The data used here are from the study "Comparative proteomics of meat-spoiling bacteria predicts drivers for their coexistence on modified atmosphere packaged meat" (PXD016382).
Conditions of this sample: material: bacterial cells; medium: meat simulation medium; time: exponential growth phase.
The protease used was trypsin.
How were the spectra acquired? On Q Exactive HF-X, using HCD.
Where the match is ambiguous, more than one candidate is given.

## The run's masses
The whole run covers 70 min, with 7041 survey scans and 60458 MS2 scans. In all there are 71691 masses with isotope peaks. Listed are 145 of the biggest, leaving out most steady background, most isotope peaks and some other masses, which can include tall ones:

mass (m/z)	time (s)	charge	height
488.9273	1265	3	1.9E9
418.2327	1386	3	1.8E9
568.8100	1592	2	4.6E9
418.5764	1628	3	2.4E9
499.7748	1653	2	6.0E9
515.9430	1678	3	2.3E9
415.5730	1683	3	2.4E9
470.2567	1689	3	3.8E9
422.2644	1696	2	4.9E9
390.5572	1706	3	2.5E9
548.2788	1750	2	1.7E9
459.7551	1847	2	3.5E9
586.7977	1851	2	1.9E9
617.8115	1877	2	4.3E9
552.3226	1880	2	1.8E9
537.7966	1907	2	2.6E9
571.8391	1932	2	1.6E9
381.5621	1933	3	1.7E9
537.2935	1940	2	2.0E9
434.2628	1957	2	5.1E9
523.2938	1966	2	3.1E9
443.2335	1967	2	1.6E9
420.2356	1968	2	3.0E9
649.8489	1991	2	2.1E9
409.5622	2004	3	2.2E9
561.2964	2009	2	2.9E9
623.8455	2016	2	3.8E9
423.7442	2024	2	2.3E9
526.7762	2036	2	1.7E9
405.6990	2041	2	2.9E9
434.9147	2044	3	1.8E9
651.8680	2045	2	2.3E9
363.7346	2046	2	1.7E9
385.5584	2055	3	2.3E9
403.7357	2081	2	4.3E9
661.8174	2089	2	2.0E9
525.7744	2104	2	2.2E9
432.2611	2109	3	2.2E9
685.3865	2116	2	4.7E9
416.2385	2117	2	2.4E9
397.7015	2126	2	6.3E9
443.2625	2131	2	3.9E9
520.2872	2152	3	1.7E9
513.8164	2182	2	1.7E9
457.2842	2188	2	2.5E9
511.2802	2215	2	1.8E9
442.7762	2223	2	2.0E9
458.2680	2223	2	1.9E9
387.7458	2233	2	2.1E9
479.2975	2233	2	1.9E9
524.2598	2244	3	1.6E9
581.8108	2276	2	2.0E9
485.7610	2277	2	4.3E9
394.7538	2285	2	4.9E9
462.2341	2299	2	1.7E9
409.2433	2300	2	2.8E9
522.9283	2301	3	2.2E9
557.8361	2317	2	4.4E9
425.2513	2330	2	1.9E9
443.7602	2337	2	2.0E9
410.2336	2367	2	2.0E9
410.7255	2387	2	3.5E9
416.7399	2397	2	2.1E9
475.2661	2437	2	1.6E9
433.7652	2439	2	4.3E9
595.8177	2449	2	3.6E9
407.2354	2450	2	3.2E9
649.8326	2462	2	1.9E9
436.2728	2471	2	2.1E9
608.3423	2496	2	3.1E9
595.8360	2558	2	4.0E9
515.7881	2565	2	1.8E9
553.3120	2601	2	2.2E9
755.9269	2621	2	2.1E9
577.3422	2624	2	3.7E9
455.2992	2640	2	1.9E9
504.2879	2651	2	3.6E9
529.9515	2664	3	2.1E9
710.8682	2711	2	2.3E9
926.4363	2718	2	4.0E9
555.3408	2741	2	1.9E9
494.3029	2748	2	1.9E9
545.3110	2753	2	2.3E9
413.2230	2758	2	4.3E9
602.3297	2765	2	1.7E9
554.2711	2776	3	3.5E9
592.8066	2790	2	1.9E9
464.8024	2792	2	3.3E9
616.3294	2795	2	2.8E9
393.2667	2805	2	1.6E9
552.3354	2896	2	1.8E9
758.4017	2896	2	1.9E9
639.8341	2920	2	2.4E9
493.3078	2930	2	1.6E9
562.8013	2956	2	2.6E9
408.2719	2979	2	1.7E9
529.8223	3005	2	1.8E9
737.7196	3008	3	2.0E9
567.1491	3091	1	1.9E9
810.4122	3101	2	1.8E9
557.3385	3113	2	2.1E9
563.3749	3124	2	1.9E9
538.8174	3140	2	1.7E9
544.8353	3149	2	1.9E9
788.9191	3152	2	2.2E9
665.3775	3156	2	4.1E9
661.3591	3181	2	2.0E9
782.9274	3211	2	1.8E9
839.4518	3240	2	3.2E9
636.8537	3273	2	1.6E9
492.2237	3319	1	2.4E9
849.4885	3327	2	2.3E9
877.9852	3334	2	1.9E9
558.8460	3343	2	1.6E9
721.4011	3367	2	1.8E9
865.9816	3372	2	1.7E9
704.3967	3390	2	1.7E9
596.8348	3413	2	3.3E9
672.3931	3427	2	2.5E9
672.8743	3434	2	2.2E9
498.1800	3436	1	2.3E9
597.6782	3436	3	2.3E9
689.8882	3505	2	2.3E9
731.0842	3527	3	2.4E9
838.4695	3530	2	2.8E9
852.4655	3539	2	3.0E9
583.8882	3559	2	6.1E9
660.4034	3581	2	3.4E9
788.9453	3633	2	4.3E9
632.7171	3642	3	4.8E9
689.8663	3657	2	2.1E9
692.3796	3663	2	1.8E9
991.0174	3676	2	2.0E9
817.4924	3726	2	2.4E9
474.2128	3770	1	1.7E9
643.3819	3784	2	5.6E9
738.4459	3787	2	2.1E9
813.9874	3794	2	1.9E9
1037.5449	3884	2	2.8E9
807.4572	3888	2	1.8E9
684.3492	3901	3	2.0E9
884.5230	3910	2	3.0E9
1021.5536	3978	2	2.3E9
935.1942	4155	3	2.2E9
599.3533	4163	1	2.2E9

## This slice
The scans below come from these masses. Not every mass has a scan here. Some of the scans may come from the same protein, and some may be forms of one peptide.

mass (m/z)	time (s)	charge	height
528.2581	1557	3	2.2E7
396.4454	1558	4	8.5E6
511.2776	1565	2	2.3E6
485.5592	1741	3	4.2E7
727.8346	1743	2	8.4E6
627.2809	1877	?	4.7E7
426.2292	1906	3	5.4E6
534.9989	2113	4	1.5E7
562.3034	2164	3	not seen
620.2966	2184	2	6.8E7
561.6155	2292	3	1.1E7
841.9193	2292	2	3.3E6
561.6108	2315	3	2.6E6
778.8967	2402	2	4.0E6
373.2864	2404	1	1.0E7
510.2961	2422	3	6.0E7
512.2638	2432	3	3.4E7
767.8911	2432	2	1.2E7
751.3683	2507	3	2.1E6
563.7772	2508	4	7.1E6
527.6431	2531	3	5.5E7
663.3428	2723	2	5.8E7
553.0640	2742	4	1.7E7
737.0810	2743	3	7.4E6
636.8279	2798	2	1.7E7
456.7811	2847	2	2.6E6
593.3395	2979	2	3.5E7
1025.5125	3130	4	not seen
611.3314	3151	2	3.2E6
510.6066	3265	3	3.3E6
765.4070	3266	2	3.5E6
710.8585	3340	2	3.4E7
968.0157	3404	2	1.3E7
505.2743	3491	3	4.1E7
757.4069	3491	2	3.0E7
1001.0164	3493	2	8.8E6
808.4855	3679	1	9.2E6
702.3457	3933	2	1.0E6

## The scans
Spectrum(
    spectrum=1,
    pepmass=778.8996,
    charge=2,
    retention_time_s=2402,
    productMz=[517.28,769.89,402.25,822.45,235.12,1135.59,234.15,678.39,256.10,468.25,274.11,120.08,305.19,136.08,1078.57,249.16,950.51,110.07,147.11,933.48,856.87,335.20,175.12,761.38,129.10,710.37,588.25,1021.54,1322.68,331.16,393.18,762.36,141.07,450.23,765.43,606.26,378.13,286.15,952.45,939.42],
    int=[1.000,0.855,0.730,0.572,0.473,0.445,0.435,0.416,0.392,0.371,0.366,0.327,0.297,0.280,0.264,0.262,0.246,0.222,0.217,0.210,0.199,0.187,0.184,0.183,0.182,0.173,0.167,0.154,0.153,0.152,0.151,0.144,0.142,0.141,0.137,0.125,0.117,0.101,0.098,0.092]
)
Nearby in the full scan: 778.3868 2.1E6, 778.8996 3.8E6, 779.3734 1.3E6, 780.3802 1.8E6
Assigned peaks: 147.11 [y1], 234.15 [y2], 335.20 [y3], 450.23 [y4], 1322.68 [y11], 710.37 [y12²⁺], 235.12 [b2], 129.10 [y1-H2O], 331.16 [b3-H2O], 769.89 [p-H2O²⁺], 110.07 [imm H], 120.08 [imm F]
Possible identities: {"HPNQEFIQIDTSK": "99%"}
From: ATP-dependent Clp protease ATP-binding subunit ClpX (clpX, A0A1D2K6L5)

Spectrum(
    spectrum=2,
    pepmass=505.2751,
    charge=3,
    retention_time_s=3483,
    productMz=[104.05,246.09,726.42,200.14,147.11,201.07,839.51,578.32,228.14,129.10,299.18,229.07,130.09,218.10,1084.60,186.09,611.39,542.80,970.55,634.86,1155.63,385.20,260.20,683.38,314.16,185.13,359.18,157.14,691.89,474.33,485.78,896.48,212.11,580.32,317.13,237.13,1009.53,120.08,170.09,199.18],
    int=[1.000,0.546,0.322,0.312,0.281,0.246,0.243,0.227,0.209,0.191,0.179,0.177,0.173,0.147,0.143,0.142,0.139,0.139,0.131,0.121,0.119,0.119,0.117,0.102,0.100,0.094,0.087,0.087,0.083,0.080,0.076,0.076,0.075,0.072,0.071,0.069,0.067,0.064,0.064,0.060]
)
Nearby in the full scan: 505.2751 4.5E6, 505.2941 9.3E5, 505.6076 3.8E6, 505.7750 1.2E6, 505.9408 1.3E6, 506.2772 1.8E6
Assigned peaks: 147.11 [y1], 260.20 [y2], 474.33 [y4], 611.39 [y5], 726.42 [y6], 839.51 [y7], 970.55 [y8], 485.78 [y8²⁺], 1084.60 [y9], 542.80 [y9²⁺], 1155.63 [y10], 578.32 [y10²⁺], 634.86 [y11²⁺], 691.89 [y12²⁺], 246.09 [b2], 359.18 [b3], 129.10 [y1-H2O], 130.09 [y1-NH3], 683.38 [y12-NH3²⁺], 229.07 [b2-NH3], 218.10 [a2], 157.14 [int(LA-CO)], 185.13 [int(LA)], 186.09 [int(AN)], 200.14 [int(NL-CO)], 228.14 [int(NL)], 299.18 [int(NLA)], 317.13 [int(ANM)], 104.05 [imm M]
Possible identities: {"MNLANMIDHTLLK": "99%"}
From: Deoxyribose-phosphate aldolase (deoC, A0A1D2K9D2)

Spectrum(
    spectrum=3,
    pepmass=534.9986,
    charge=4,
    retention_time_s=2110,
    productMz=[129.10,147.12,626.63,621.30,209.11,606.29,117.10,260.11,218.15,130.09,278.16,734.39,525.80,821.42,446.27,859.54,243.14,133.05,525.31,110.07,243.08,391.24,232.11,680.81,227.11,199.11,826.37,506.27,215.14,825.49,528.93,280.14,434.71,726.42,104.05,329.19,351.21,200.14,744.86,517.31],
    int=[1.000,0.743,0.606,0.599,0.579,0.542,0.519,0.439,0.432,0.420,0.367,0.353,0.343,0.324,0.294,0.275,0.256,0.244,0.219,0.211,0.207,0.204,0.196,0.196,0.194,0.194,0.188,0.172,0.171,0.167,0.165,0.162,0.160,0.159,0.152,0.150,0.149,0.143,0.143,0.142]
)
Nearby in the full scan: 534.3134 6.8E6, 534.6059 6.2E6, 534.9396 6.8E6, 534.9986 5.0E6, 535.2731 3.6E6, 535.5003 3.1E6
Assigned peaks: -
Possible identities: unidentified

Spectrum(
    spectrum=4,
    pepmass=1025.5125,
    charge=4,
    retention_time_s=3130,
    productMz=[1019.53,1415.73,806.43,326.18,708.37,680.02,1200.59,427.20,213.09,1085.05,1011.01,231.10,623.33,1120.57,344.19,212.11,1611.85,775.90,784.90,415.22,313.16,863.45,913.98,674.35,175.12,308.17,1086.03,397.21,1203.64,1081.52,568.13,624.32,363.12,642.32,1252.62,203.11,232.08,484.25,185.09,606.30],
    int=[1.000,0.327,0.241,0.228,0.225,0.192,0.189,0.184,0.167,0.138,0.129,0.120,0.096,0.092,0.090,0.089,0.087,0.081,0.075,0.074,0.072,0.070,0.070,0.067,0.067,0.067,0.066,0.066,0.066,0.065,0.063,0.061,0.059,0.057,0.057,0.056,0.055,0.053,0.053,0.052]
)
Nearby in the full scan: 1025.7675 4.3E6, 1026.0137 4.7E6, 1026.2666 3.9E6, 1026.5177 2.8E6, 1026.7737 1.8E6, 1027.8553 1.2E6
Assigned peaks: 175.12 [y1], 1203.64 [y11], 1415.73 [y13], 708.37 [y13²⁺], 1611.85 [y15], 806.43 [y15²⁺], 863.45 [y16²⁺], 913.98 [y17²⁺], 1019.53 [y19²⁺], 680.02 [y19³⁺], 1085.05 [y20²⁺], 1120.57 [y21²⁺], 1200.59 [y22²⁺], 1252.62 [y37³⁺], 231.10 [b2], 344.19 [b3], 415.22 [b4], 1011.01 [y19-NH3²⁺], 213.09 [b2-H2O], 326.18 [b3-H2O], 397.21 [b4-H2O], 484.25 [b5-H2O], 642.32 [b7-H2O], 784.90 [b17-H2O²⁺], 203.11 [a2], 212.11 [int(PN)], 232.08 [int(C(cam)A)], 313.16 [int(PNT)], 363.12 [int(C(cam)AM)], 427.20 [int(PNTN)], 623.33 [int(PNTNPV)]
Possible identities: {"ETIASGTLAAAHGGFTTIC(cam)AMPNTNPVPDSAANMQALNKR": "90%"}
From: Dihydroorotase (pyrC, A0A1D2LDK1)

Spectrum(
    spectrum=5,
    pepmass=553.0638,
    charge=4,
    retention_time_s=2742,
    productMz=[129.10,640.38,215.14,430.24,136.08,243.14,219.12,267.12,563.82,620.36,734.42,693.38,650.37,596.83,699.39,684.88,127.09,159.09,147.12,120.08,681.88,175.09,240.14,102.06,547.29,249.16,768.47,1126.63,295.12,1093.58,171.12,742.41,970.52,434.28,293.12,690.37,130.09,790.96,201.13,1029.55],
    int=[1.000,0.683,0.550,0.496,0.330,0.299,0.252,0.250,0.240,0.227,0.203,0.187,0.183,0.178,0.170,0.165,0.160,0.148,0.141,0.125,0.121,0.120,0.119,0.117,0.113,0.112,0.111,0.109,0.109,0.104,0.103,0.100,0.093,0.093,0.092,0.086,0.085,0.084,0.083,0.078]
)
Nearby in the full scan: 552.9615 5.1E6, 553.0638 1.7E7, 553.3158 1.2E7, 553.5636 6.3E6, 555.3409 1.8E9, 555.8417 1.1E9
Assigned peaks: 147.12 [y1], 430.24 [y4], 640.38 [y6], 768.47 [y7], 434.28 [y8²⁺], 1126.63 [y11], 563.82 [y11²⁺], 620.36 [y12²⁺], 684.88 [y13²⁺], 734.42 [y14²⁺], 790.96 [y15²⁺], 699.39 [y19³⁺], 243.14 [b2], 742.41 [b6], 970.52 [b8], 129.10 [y1-H2O], 130.09 [y1-NH3], 215.14 [a2], 171.12 [int(IG)], 102.06 [imm E]
Possible identities: {"LEEEKIVEIGSDVKPLPGEK": "99%"}
From: Dihydroorotase (pyrC, A0A1D2LDK1)

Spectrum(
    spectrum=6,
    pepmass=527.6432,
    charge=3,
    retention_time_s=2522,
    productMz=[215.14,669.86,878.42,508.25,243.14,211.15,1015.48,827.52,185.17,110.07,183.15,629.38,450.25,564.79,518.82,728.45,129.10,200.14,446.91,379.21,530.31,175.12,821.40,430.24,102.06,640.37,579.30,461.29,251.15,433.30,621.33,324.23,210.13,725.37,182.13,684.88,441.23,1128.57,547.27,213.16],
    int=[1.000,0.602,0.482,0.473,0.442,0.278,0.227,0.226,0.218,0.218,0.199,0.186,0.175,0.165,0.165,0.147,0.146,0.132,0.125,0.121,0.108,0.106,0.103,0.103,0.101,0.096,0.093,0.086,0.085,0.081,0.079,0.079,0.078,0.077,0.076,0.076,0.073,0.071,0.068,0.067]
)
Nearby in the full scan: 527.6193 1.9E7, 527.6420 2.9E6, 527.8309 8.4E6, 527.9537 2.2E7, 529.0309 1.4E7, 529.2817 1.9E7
Relative to scan 5, this peptide measures about 628.32 Da lighter. The peaks in common include that scan's y4, y6 and y13²⁺.
Assigned peaks: 430.24 [y4], 640.37 [y6], 684.88 [y13²⁺], 213.16 [b2], 185.17 [a2]
Possible identities: {"IVEIGSDVKPLPGEK": "60%"}
From: Dihydroorotase (pyrC, A0A1D2LDK1), if the peptide is right

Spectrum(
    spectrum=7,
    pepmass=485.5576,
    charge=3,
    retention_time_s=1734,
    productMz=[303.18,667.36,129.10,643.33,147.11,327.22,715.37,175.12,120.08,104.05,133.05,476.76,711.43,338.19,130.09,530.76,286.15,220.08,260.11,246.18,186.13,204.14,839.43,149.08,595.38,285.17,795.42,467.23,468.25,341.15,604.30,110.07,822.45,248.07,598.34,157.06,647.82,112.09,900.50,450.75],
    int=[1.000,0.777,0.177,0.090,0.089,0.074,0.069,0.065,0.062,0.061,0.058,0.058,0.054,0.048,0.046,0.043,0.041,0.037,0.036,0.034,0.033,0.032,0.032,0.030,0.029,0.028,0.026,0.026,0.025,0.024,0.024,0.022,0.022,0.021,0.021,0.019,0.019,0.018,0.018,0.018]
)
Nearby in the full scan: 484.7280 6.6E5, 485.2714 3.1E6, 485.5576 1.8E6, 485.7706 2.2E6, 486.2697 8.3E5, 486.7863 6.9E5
Assigned peaks: 147.11 [y1], 246.18 [y2], 715.37 [y6], 900.50 [y8], 450.75 [y8²⁺], 530.76 [y9²⁺], 604.30 [y10²⁺], 647.82 [y11²⁺], 248.07 [b2], 129.10 [y1-H2O], 130.09 [y1-NH3], 133.05 [a1], 220.08 [a2], 120.08 [imm F]
Possible identities: {"C(cam)SFC(cam)GKPQDEVK": "99%"}
From: ATP-dependent Clp protease ATP-binding subunit ClpX (clpX, A0A1D2K6L5)

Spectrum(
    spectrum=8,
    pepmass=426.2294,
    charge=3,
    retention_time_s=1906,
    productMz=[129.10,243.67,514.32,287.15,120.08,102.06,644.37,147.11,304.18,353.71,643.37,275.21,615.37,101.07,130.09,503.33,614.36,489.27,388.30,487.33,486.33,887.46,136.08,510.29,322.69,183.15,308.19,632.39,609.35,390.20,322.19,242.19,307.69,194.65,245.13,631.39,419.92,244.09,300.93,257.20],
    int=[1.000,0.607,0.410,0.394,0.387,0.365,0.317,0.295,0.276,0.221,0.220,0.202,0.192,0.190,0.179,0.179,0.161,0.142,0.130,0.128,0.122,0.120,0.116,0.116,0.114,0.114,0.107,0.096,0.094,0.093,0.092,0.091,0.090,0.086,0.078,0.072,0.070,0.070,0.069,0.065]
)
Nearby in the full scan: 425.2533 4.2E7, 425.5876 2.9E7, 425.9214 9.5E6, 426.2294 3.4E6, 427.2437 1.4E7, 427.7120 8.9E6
Assigned peaks: 147.11 [y1], 390.20 [y3], 489.27 [y4], 887.46 [b8], 130.09 [y1-NH3]
Possible identities: {"C(cam)KITADVVNEK": "45%"}
From: ATP-dependent Clp protease ATP-binding subunit ClpX (clpX, A0A1D2K6L5), if the peptide is right

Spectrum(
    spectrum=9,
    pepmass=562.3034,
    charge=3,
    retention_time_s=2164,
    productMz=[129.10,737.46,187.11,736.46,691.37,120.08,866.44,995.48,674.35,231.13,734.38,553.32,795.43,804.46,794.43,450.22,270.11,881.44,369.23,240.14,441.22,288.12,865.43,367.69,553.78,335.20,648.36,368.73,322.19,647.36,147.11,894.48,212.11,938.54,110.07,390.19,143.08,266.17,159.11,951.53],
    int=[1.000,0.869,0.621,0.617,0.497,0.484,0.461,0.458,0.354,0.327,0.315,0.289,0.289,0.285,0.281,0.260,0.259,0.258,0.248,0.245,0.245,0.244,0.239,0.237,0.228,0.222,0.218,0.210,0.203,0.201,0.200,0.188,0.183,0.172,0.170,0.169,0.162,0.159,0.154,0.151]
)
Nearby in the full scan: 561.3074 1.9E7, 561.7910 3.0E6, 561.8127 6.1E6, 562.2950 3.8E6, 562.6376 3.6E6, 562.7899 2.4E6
Compared with scan 1, the neutral mass is about 128.10 Da heavier. Recurring here: scan 1's y1, y3 and y4.
Assigned peaks: 147.11 [y1], 335.20 [y3], 450.22 [y4], 691.37 [y6], 804.46 [y7], 951.53 [y8], 266.17 [b2], 367.69 [b6²⁺], 881.44 [b7], 441.22 [b7²⁺], 129.10 [y1-H2O], 674.35 [y6-NH3], 110.07 [imm H], 120.08 [imm F]
Possible identities: {"KHPNQEFIQIDTSK": "99%"}
From: ATP-dependent Clp protease ATP-binding subunit ClpX (clpX, A0A1D2K6L5)

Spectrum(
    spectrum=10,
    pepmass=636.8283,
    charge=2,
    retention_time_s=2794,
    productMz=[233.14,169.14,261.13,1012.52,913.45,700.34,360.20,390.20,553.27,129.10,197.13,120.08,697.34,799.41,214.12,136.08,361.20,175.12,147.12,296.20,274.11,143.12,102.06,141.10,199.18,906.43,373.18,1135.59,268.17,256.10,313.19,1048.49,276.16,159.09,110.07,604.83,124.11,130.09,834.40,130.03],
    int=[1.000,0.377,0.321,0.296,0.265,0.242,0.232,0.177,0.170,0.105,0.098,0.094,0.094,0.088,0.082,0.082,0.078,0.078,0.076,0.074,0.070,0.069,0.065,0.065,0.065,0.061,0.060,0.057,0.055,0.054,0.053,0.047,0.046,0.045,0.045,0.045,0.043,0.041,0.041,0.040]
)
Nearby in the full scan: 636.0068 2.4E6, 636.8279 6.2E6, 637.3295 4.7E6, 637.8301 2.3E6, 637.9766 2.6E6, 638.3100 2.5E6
Assigned peaks: 147.12 [y1], 276.16 [y2], 390.20 [y3], 553.27 [y4], 700.34 [y5], 799.41 [y6], 913.45 [y7], 1012.52 [y8], 261.13 [b2], 360.20 [b3], 129.10 [y1-H2O], 130.09 [y1-NH3], 373.18 [y3-NH3], 197.13 [b2-CH4SO], 296.20 [b3-CH4SO], 233.14 [a2], 604.83 [p-CH4SO²⁺], 214.12 [int(VN)], 313.19 [int(VNV)], 102.06 [imm E], 120.08 [imm F], 136.08 [imm Y]
Possible identities: {"M(ox)IVNVFYNEK": "99%"}
From: DUF4479 domain-containing protein (CNY62_10185, A0A1D2LFM6)

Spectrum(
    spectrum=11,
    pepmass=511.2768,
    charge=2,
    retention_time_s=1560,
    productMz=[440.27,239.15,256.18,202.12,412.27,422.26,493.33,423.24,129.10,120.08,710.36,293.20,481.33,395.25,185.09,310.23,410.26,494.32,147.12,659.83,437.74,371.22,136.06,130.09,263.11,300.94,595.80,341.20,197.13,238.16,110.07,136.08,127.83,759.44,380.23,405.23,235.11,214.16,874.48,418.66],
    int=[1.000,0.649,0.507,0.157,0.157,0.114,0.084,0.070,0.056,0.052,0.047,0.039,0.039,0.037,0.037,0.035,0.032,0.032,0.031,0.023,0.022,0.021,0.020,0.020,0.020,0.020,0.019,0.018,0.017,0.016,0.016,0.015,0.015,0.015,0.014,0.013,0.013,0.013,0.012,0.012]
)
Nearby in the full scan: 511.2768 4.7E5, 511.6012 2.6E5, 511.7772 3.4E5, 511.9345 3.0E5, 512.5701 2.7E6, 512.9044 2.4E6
Assigned peaks: 147.12 [y1], 759.44 [y6], 380.23 [y6²⁺], 874.48 [y7], 437.74 [y7²⁺], 263.11 [b2], 129.10 [y1-H2O], 130.09 [y1-NH3], 371.22 [y6-H2O²⁺], 235.11 [a2], 120.08 [imm F]
Possible identities: {"FDEKNQLK": "90%"}
From: ATP-dependent Clp protease ATP-binding subunit ClpX (clpX, A0A1D2K6L5)

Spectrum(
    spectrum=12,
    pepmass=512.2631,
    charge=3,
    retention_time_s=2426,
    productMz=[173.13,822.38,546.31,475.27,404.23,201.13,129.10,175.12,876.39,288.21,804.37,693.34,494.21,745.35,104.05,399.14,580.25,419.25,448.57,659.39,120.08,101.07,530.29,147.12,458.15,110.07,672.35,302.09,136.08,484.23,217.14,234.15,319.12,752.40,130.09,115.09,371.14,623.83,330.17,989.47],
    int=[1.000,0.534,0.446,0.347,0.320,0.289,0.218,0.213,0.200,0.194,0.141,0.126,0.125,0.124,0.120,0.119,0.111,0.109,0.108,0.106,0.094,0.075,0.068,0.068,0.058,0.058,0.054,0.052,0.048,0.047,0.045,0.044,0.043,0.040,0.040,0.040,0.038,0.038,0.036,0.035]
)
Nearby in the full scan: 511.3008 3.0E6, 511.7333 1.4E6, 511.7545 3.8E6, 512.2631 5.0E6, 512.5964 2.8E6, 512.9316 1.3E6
Assigned peaks: 175.12 [y1], 404.23 [y4], 475.27 [y5], 546.31 [y6], 659.39 [y7], 745.35 [b7], 876.39 [b8], 989.47 [b9], 104.05 [imm M]
Possible identities: {"SKEDVDAMIAAGATR": "90%"}
From: Deoxyribose-phosphate aldolase (deoC, A0A1D2K9D2)

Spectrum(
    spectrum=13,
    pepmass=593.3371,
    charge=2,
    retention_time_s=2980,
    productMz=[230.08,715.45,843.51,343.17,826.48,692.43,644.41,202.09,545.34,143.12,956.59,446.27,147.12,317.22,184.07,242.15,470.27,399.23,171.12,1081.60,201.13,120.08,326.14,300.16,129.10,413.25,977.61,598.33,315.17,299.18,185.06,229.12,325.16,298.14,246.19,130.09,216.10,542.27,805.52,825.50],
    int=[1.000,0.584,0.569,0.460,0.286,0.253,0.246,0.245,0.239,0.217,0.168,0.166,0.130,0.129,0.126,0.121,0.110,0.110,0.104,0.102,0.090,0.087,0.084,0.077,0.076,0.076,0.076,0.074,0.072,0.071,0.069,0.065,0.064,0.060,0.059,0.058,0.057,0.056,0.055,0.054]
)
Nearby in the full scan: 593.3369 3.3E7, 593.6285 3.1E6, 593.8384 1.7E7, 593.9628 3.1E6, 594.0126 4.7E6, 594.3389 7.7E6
Assigned peaks: 147.12 [y1], 246.19 [y2], 317.22 [y3], 446.27 [y4], 545.34 [y5], 644.41 [y6], 715.45 [y7], 843.51 [y8], 956.59 [y9], 230.08 [b2], 343.17 [b3], 542.27 [b5], 129.10 [y1-H2O], 130.09 [y1-NH3], 825.50 [y8-H2O], 826.48 [y8-NH3], 413.25 [y8-H2O²⁺], 325.16 [b3-H2O], 326.14 [b3-NH3], 202.09 [a2], 315.17 [a3], 143.12 [int(AV-CO)], 171.12 [int(AV)], 201.13 [int(DI-CO)], 229.12 [int(DI)], 242.15 [int(IQ)], 299.18 [int(QAV)], 300.16 [int(VEA)], 399.23 [int(AVVE)]
Possible identities: {"NDIQAVVEAVK": "99%"}
From: Deoxyribose-phosphate aldolase (deoC, A0A1D2K9D2)

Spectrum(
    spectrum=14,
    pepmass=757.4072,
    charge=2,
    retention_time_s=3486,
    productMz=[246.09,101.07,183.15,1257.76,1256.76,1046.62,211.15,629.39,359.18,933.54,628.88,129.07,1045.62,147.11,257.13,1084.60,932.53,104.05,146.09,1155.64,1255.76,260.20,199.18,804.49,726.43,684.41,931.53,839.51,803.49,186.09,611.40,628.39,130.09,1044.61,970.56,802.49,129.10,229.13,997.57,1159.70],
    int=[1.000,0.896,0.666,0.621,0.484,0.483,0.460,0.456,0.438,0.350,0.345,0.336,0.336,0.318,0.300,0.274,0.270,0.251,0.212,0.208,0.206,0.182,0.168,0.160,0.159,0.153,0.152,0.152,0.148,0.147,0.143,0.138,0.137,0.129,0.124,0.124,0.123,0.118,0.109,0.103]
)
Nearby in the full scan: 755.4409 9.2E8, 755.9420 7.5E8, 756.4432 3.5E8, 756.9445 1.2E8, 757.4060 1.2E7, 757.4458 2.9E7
The same neutral mass as scan 2, in a different charge state and at about the same time. Recurring here: that scan's y1, y2, y5, y6, y7, y8, y9 and y10.
Assigned peaks: 147.11 [y1], 260.20 [y2], 611.40 [y5], 726.43 [y6], 839.51 [y7], 970.56 [y8], 1084.60 [y9], 1155.64 [y10], 246.09 [b2], 359.18 [b3], 129.10 [y1-H2O], 130.09 [y1-NH3], 104.05 [imm M]
Possible identities: {"MNLANMIDHTLLK": "99%"}
From: Deoxyribose-phosphate aldolase (deoC, A0A1D2K9D2)

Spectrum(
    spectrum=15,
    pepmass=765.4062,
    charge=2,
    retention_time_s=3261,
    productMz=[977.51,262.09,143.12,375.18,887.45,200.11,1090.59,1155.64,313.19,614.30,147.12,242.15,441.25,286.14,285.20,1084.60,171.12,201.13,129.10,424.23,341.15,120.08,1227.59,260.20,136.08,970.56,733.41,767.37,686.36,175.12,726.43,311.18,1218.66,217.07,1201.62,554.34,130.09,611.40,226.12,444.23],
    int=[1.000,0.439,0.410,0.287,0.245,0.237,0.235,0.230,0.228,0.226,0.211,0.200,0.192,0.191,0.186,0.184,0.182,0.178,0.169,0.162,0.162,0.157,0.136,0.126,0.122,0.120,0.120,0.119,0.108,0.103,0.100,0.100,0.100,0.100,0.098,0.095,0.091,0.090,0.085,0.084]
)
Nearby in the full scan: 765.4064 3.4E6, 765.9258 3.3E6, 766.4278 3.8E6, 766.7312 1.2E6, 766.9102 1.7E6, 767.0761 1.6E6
Compared with scan 2, this peptide measures about 15.99 Da heavier. Shared peaks include that scan's y1, y2, y5, y6, y8, y9 and y10. Shifted by that mass: that scan's b2 to 262.09, b3 to 375.18.
Assigned peaks: 147.12 [y1], 260.20 [y2], 611.40 [y5], 726.43 [y6], 970.56 [y8], 1084.60 [y9], 1155.64 [y10], 262.09 [b2], 375.18 [b3], 129.10 [y1-H2O], 130.09 [y1-NH3], 311.18 [b3-CH4SO], 733.41 [p-CH4SO²⁺]
Possible identities: {"M(ox)NLANMIDHTLLK": "99%"}
From: Deoxyribose-phosphate aldolase (deoC, A0A1D2K9D2)

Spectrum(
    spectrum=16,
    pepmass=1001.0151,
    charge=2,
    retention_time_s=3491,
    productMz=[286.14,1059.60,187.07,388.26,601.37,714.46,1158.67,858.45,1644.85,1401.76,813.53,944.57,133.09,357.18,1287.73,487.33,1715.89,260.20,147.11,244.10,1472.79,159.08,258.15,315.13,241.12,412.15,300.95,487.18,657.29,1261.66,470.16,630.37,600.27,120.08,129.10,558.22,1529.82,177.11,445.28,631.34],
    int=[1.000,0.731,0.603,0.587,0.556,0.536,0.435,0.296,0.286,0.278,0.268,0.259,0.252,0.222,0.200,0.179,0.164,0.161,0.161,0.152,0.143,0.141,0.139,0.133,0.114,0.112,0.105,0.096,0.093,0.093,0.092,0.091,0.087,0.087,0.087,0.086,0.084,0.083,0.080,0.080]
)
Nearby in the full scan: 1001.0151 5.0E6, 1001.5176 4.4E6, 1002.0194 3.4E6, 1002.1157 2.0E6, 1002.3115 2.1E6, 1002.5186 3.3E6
Assigned peaks: 147.11 [y1], 260.20 [y2], 388.26 [y4], 487.33 [y5], 601.37 [y6], 714.46 [y7], 813.53 [y8], 944.57 [y9], 1059.60 [y10], 1158.67 [y11], 1287.73 [y12], 1401.76 [y13], 1472.79 [y14], 1529.82 [y15], 1644.85 [y16], 1715.89 [y17], 858.45 [y17²⁺], 187.07 [b2], 286.14 [b3], 357.18 [b4], 600.27 [b7], 129.10 [y1-H2O], 159.08 [a2], 258.15 [a3], 244.10 [int(NE)], 315.13 [int(ANE)]
Possible identities: {"DAVAN(deam)GANEVDMVINVGALK": "99%"}
From: Deoxyribose-phosphate aldolase (deoC, A0A1D2K9D2)

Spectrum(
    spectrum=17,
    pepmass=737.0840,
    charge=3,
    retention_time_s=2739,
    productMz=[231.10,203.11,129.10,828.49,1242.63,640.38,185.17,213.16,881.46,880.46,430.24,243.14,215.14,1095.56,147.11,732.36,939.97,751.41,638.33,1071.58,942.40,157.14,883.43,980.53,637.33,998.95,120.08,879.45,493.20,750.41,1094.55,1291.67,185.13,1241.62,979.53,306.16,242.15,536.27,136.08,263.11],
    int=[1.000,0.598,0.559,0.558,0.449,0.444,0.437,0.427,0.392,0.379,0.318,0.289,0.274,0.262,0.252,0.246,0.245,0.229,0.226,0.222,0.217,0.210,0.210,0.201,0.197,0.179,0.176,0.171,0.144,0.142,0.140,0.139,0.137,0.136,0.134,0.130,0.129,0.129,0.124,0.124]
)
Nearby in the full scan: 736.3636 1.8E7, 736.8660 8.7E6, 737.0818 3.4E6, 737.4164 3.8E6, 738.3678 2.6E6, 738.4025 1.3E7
Same neutral mass as scan 5, in a different charge state and at about the same time. Shared peaks include that scan's b2, y1, y4 and y6.
Assigned peaks: 147.11 [y1], 430.24 [y4], 640.38 [y6], 243.14 [b2], 215.14 [a2]
Possible identities: {"LEEEKIVEIGSDVKPLPGEK": "60%"}
From: Dihydroorotase (pyrC, A0A1D2LDK1), if the peptide is right

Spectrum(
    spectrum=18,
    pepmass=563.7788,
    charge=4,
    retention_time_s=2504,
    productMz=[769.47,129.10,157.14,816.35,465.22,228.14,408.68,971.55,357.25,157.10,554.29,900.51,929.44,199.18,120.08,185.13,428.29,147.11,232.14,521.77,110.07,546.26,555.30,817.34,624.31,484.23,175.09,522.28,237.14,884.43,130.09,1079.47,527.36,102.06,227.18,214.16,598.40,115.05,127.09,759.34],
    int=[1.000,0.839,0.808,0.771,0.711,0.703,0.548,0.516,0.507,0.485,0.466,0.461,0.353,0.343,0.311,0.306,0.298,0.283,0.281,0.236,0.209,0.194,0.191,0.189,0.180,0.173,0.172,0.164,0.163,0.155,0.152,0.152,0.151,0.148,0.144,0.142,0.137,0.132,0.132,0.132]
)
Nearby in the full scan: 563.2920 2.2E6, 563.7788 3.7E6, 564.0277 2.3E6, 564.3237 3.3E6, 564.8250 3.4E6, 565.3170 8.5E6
Assigned peaks: 232.14 [y2], 484.23 [y4], 759.34 [y7], 816.35 [y8], 408.68 [y8²⁺], 929.44 [y9], 465.22 [y9²⁺], 521.77 [y10²⁺], 185.13 [b2], 1079.47 [b10-H2O], 157.14 [a2], 102.06 [imm E], 110.07 [imm H]
Possible identities: {"AIVAHC(cam)EDNSLILGGSMHDGR": "90%"}
From: Dihydroorotase (pyrC, A0A1D2LDK1)
Probably co-isolated: GVAMGNAVAPLK/2 at m/z 564.32, with 147.11 [y1], 157.10 [b2], 228.14 [b3], 357.25 [y3], 428.29 [y4], 527.36 [y5], 598.40 [y6], 769.47 [y8], 900.51 [y9], 971.55 [y10]

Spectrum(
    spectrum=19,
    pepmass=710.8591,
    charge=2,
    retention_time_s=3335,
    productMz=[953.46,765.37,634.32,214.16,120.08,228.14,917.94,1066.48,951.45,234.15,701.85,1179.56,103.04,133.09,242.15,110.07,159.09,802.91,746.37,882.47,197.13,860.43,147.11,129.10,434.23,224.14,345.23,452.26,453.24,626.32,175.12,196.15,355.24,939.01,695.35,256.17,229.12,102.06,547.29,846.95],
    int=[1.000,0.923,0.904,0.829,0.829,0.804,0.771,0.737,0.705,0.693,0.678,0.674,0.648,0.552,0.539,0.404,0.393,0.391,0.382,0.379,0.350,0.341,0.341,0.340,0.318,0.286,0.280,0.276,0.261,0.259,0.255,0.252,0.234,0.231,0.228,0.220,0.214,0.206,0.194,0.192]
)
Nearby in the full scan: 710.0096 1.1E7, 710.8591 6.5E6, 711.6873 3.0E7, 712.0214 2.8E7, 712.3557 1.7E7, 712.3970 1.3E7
Assigned peaks: 175.12 [y1], 345.23 [y3], 547.29 [y5], 634.32 [y6], 765.37 [y7], 951.45 [y8], 1066.48 [y9], 1179.56 [y10], 242.15 [b2], 355.24 [b3], 224.14 [b2-H2O], 452.26 [b4-H2O], 453.24 [b4-NH3], 214.16 [a2], 701.85 [p-H2O²⁺], 229.12 [int(LD)], 159.09 [imm W]
Possible identities: {"QLLDWMSSDVAR": "99%"}
From: Dihydroorotase (pyrC, A0A1D2LDK1)

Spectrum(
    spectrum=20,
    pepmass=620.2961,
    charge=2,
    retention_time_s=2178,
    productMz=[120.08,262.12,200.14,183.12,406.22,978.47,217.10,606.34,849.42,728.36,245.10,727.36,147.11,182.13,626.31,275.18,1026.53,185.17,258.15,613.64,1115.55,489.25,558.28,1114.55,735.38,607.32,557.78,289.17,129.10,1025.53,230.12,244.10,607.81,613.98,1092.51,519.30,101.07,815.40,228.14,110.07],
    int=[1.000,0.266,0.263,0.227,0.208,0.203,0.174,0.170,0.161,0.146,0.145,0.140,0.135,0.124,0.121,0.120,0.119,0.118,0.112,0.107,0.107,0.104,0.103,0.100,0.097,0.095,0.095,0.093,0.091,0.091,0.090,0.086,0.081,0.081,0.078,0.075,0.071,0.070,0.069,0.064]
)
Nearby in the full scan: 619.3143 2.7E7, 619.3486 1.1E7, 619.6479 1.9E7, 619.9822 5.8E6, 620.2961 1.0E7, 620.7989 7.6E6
Assigned peaks: 147.11 [y1], 275.18 [y2], 406.22 [y3], 519.30 [y4], 606.34 [y5], 735.38 [y6], 849.42 [y7], 978.47 [y8], 1092.51 [y9], 262.12 [b2], 129.10 [y1-H2O], 258.15 [y2-NH3], 245.10 [b2-NH3], 244.10 [int(NE)], 101.07 [imm Q], 120.08 [imm F]
Possible identities: {"FNENESLMQK": "99%"}
From: ATP-dependent Clp protease ATP-binding subunit ClpX (clpX, A0A1D2K6L5)

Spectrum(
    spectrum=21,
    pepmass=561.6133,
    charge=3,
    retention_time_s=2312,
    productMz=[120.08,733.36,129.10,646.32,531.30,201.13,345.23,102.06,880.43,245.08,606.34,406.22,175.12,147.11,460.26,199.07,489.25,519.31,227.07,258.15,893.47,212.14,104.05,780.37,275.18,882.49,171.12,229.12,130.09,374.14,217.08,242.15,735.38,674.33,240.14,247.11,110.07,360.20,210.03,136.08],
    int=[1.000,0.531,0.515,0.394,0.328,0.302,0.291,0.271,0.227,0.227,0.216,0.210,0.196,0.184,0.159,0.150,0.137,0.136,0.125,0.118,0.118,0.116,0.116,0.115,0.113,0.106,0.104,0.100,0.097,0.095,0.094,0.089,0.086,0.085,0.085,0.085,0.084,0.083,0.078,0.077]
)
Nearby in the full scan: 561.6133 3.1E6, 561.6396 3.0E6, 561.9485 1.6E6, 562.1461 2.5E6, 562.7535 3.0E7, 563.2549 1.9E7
Compared with scan 20, this peptide measures about 443.24 Da heavier. Recurring here: that scan's y1, y2, y3, y4, y5 and y6.
Assigned peaks: 147.11 [y1], 275.18 [y2], 406.22 [y3], 519.31 [y4], 606.34 [y5], 735.38 [y6], 217.08 [b2], 129.10 [y1-H2O], 130.09 [y1-NH3], 258.15 [y2-NH3], 199.07 [b2-H2O], 102.06 [a1], 104.05 [imm M], 120.08 [imm F]
Possible identities: {"ESVKFNENESLMQK": "90%"}
From: ATP-dependent Clp protease ATP-binding subunit ClpX (clpX, A0A1D2K6L5)
Probably co-isolated: EEHIAAEIDNAENAR/3 at m/z 561.27, with 175.12 [y1], 360.20 [y3], 489.25 [y4], 674.33 [y6], 780.37 [b7]

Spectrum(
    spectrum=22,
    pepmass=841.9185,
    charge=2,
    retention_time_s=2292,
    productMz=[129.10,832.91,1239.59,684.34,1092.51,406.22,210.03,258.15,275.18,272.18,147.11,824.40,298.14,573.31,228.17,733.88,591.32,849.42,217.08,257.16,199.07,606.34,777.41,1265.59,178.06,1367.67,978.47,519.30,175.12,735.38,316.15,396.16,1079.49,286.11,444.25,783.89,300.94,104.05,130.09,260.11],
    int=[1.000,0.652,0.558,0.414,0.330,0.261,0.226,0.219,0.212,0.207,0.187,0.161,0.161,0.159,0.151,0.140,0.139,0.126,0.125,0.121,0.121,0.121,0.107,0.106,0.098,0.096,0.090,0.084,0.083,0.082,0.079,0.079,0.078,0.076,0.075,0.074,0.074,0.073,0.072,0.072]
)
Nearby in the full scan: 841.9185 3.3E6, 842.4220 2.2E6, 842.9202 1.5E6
The same neutral mass as scan 21, in a different charge state and at about the same time. Recurring here: scan 21's b2, y1, y2, y3, y4, y5 and y6.
Assigned peaks: 147.11 [y1], 275.18 [y2], 406.22 [y3], 519.30 [y4], 606.34 [y5], 735.38 [y6], 849.42 [y7], 978.47 [y8], 1092.51 [y9], 1239.59 [y10], 1367.67 [y11], 684.34 [y11²⁺], 733.88 [y12²⁺], 217.08 [b2], 316.15 [b3], 444.25 [b4], 591.32 [b5], 129.10 [y1-H2O], 130.09 [y1-NH3], 257.16 [y2-H2O], 258.15 [y2-NH3], 199.07 [b2-H2O], 298.14 [b3-H2O], 573.31 [b5-H2O], 832.91 [p-H2O²⁺], 228.17 [int(VK)], 260.11 [int(MQ)], 104.05 [imm M]
Possible identities: {"ESVKFNENESLMQK": "99%"}
From: ATP-dependent Clp protease ATP-binding subunit ClpX (clpX, A0A1D2K6L5)

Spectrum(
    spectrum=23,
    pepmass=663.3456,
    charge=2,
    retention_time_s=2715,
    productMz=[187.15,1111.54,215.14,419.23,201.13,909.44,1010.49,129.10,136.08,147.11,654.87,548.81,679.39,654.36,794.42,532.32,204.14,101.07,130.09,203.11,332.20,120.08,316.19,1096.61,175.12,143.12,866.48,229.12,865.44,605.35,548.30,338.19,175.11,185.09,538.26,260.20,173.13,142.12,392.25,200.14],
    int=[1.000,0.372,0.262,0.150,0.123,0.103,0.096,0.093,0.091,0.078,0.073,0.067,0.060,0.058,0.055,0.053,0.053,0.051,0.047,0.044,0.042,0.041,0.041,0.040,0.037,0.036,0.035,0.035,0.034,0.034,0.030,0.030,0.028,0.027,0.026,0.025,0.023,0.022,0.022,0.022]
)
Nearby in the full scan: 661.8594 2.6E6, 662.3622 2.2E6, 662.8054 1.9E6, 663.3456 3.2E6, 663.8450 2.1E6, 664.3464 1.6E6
Assigned peaks: 147.11 [y1], 204.14 [y2], 332.20 [y3], 419.23 [y4], 532.32 [y5], 679.39 [y6], 794.42 [y7], 909.44 [y8], 1010.49 [y9], 1111.54 [y10], 215.14 [b2], 316.19 [b3], 129.10 [y1-H2O], 130.09 [y1-NH3], 187.15 [a2], 173.13 [int(LS-CO)], 175.11 [int(TT-CO)], 185.09 [int(TT-H2O)], 201.13 [int(LS)], 203.11 [int(TT)], 101.07 [imm Q], 120.08 [imm F]
Possible identities: {"TITTDDFLSQGK": "99%"}
From: Dihydroorotase (pyrC, A0A1D2LDK1)

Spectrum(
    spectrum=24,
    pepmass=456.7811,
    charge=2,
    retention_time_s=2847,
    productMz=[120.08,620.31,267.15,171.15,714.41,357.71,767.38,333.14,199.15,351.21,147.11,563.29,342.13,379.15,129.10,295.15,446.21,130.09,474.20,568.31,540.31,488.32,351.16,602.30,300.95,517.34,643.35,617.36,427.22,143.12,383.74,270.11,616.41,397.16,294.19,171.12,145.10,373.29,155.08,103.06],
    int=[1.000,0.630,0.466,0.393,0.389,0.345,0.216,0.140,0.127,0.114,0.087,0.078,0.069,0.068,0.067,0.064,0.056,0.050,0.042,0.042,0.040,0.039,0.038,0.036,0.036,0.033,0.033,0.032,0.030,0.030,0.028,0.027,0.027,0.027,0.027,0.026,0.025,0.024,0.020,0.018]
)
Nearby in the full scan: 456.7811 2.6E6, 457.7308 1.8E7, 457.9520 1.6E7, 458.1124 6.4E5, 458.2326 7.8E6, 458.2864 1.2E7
Assigned peaks: 147.11 [y1], 373.29 [y3], 488.32 [y4], 617.36 [y5], 714.41 [y6], 357.71 [y6²⁺], 199.15 [b2], 129.10 [y1-H2O], 130.09 [y1-NH3], 171.15 [a2], 342.13 [int(PED)], 568.31 [int(PEDLL)]
Possible identities: {"VVPEDLLK": "99%"}
From: ATP-dependent Clp protease ATP-binding subunit ClpX (clpX, A0A1D2K6L5)
Probably co-isolated: FFGPDGFK/2 at m/z 457.73, with 294.19 [y2], 295.15 [b2], 351.21 [y3], 563.29 [y5], 620.31 [y6], 767.38 [y7]

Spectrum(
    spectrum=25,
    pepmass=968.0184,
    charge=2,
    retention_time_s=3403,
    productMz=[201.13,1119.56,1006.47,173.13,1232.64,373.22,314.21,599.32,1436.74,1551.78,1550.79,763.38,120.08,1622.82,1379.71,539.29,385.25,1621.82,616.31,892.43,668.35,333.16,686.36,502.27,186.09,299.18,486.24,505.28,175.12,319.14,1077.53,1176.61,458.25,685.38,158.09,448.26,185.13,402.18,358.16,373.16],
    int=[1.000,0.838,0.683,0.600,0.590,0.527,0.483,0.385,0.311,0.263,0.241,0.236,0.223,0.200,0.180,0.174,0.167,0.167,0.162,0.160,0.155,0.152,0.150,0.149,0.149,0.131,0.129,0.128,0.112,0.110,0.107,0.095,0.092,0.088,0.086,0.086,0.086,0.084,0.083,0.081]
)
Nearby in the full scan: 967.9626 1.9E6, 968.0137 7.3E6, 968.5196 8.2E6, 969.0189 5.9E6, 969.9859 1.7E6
Assigned peaks: 175.12 [y1], 373.22 [y3], 502.27 [y4], 616.31 [y5], 763.38 [y6], 892.43 [y7], 1006.47 [y8], 1119.56 [y9], 1232.64 [y10], 1379.71 [y11], 1436.74 [y12], 1550.79 [y13], 1621.82 [y14], 201.13 [b2], 314.21 [b3], 385.25 [b4], 158.09 [y1-NH3], 539.29 [b6-NH3], 685.38 [b7-H2O], 686.36 [b7-NH3], 173.13 [a2], 185.13 [int(IA)], 299.18 [int(IAN)], 319.14 [int(NGF)], 120.08 [imm F], 1551.78 [y13 iso1], 1622.82 [y14 iso1]
Possible identities: {"TVIANGFIINEFNEPTR": "99%"}
From: Dihydroorotase (pyrC, A0A1D2LDK1)
Probably co-isolated: NAFSVEDEVEFYGPGFK/2 at m/z 967.96, with 186.09 [b2], 333.16 [b3], 448.26 [y4], 505.28 [y5], 668.35 [y6]

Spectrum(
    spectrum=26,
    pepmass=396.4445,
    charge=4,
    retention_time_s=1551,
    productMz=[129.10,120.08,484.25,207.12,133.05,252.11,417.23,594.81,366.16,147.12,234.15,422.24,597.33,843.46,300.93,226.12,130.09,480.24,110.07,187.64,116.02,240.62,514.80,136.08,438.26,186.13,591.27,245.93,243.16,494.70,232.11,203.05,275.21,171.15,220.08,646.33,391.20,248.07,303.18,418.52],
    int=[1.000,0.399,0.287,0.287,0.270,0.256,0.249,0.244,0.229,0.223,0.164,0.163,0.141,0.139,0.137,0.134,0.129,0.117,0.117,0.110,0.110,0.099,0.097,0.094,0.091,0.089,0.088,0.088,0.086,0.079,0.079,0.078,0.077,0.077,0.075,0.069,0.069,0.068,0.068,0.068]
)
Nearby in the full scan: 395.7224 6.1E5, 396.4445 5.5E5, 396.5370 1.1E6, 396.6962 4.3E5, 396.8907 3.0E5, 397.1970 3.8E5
Relative to scan 7, the neutral mass is about 128.10 Da heavier. The peaks in common include scan 7's b2 and y1. Moved by the same mass, divided by the ion's charge: that scan's y6 to 843.46 (y7 here), y8²⁺ to 514.80 (y9²⁺ here), y9²⁺ to 594.81 (y10²⁺ here).
Assigned peaks: 147.12 [y1], 275.21 [y2], 187.64 [y3²⁺], 843.46 [y7], 422.24 [y7²⁺], 514.80 [y9²⁺], 594.81 [y10²⁺], 248.07 [b2], 129.10 [y1-H2O], 130.09 [y1-NH3], 243.16 [y4-H2O²⁺], 133.05 [a1], 220.08 [a2], 120.08 [imm F]
Possible identities: {"C(cam)SFC(cam)GKPQDEVKK": "99%"}
From: ATP-dependent Clp protease ATP-binding subunit ClpX (clpX, A0A1D2K6L5)

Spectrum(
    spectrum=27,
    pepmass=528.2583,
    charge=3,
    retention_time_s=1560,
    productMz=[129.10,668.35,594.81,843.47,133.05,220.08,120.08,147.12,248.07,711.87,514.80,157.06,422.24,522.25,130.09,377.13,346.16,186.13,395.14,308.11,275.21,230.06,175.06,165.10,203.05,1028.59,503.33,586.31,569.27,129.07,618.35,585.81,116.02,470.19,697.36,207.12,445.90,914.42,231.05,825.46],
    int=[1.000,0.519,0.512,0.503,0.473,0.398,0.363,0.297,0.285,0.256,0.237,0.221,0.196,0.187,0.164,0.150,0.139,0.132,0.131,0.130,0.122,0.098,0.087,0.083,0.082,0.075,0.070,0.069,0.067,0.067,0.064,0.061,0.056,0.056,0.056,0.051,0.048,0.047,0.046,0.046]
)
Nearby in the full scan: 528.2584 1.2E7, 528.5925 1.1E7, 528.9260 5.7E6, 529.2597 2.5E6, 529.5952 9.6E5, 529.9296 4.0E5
The same neutral mass as scan 26, in a different charge state and at about the same time. Recurring here: scan 26's b2, y1, y2, y7, y7²⁺, y9²⁺ and y10²⁺.
Assigned peaks: 147.12 [y1], 275.21 [y2], 503.33 [y4], 618.35 [y5], 843.47 [y7], 422.24 [y7²⁺], 1028.59 [y9], 514.80 [y9²⁺], 594.81 [y10²⁺], 668.35 [y11²⁺], 445.90 [y11³⁺], 711.87 [y12²⁺], 248.07 [b2], 395.14 [b3], 129.10 [y1-H2O], 130.09 [y1-NH3], 825.46 [y7-H2O], 585.81 [y10-H2O²⁺], 586.31 [y10-NH3²⁺], 230.06 [b2-H2O], 377.13 [b3-H2O], 133.05 [a1], 220.08 [a2], 522.25 [p-H2O³⁺], 186.13 [int(GK)], 308.11 [int(FC(cam))], 346.16 [int(C(cam)GK)], 470.19 [int(PQDE)], 569.27 [int(PQDEV)], 697.36 [int(PQDEVK)], 120.08 [imm F]
Possible identities: {"C(cam)SFC(cam)GKPQDEVKK": "99%"}
From: ATP-dependent Clp protease ATP-binding subunit ClpX (clpX, A0A1D2K6L5)

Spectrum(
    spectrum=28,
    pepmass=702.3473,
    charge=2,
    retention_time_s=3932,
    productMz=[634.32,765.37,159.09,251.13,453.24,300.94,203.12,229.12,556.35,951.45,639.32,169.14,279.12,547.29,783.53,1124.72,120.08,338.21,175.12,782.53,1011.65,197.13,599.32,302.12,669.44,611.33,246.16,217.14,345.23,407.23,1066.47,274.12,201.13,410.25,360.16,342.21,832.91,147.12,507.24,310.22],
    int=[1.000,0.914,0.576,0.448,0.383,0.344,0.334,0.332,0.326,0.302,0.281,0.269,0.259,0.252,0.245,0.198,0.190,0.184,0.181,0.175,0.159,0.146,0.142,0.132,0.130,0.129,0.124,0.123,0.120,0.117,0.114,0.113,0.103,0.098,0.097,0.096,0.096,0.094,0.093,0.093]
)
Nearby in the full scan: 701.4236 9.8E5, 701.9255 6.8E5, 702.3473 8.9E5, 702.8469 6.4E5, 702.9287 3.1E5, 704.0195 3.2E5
Relative to scan 19, the neutral mass is about 17.02 Da lighter. Shared peaks include that scan's y1, y3, y5, y6, y7, y8 and y9. Moved by the same mass: that scan's b3 to 338.21.
Assigned peaks: 175.12 [y1], 246.16 [y2], 345.23 [y3], 547.29 [y5], 634.32 [y6], 765.37 [y7], 951.45 [y8], 1066.47 [y9], 338.21 [b3], 453.24 [b4], 639.32 [b5], 197.13 [a2], 310.22 [a3], 611.33 [a5], 201.13 [int(LD-CO)], 229.12 [int(LD)], 274.12 [int(DW-CO)], 302.12 [int(DW)], 342.21 [int(LLD)], 159.09 [imm W]
Possible identities: {"(pyro)-QLLDWMSSDVAR": "99%"}
From: Dihydroorotase (pyrC, A0A1D2LDK1)

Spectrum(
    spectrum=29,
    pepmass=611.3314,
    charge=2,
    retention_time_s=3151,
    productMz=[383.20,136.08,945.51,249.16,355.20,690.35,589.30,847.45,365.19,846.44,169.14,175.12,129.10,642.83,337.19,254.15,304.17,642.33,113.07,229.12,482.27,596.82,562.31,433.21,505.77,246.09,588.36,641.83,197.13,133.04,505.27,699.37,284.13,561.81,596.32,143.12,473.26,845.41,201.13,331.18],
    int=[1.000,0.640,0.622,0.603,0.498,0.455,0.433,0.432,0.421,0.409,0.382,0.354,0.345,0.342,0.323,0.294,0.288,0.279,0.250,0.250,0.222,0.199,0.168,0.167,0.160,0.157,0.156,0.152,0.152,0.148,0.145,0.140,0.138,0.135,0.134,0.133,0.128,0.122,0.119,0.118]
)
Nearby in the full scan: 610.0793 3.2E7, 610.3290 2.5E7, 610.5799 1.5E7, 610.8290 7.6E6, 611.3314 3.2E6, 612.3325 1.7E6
Assigned peaks: -
Possible identities: not identified

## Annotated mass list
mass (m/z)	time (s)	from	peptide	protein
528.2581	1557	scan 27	C(cam)SFC(cam)GKPQDEVKK	clpX
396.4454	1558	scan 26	C(cam)SFC(cam)GKPQDEVKK	clpX
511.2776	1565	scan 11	FDEKNQLK	clpX
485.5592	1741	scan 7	C(cam)SFC(cam)GKPQDEVK	clpX
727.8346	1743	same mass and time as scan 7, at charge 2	C(cam)SFC(cam)GKPQDEVK	clpX
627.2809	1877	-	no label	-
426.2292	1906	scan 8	C(cam)KITADVVNEK (only a guess)	clpX, if the peptide is right
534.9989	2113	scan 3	no label	-
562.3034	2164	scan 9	KHPNQEFIQIDTSK	clpX
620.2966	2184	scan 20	FNENESLMQK	clpX
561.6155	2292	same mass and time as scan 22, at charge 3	ESVKFNENESLMQK	clpX
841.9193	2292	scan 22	ESVKFNENESLMQK	clpX
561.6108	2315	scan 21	ESVKFNENESLMQK	clpX
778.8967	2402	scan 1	HPNQEFIQIDTSK	clpX
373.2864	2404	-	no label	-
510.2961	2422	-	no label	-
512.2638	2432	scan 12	SKEDVDAMIAAGATR	deoC
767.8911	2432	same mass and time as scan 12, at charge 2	SKEDVDAMIAAGATR	deoC
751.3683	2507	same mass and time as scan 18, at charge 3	AIVAHC(cam)EDNSLILGGSMHDGR	pyrC
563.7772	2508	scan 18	AIVAHC(cam)EDNSLILGGSMHDGR	pyrC
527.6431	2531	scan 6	IVEIGSDVKPLPGEK (uncertain)	pyrC, if the peptide is right
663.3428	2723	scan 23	TITTDDFLSQGK	pyrC
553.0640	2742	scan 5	LEEEKIVEIGSDVKPLPGEK	pyrC
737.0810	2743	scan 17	LEEEKIVEIGSDVKPLPGEK (uncertain)	pyrC, if the peptide is right
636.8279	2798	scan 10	M(ox)IVNVFYNEK	DUF4479 domain-containing protein (A0A1D2LFM6)
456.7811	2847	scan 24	VVPEDLLK	clpX
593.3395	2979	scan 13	NDIQAVVEAVK	deoC
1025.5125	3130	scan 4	ETIASGTLAAAHGGFTTIC(cam)AMPNTNPVPDSAANMQALNKR	pyrC
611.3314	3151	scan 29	no label	-
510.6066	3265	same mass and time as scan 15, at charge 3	M(ox)NLANMIDHTLLK	deoC
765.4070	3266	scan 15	M(ox)NLANMIDHTLLK	deoC
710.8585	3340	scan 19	QLLDWMSSDVAR	pyrC
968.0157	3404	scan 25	TVIANGFIINEFNEPTR	pyrC
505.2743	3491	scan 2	MNLANMIDHTLLK	deoC
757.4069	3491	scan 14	MNLANMIDHTLLK	deoC
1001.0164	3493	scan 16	DAVAN(deam)GANEVDMVINVGALK	deoC
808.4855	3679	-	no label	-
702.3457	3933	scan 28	(pyro)-QLLDWMSSDVAR	pyrC

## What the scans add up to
- Scans 1, 7, 9, 11, 20, 21, 22, 24, 26 and 27: 8 peptides of ATP-dependent Clp protease ATP-binding subunit ClpX (clpX, A0A1D2K6L5). These scans cover residues 4-24, 228-241 and 271-292 of its 417 residues. Scan 8 may belong here too.
- Scans 2, 12, 13, 14, 15 and 16: 4 peptides of Deoxyribose-phosphate aldolase (deoC, A0A1D2K9D2). These scans cover residues 1-13, 79-98, 107-117 and 188-202 of its 221 residues.
- Scans 4, 5, 18, 19, 23, 25 and 28: 6 peptides of Dihydroorotase (pyrC, A0A1D2LDK1). These scans cover residues 2-18, 23-42, 71-110, 178-198, 352-363 and 390-401 of its 428 residues. Scans 6 and 17 may belong here too.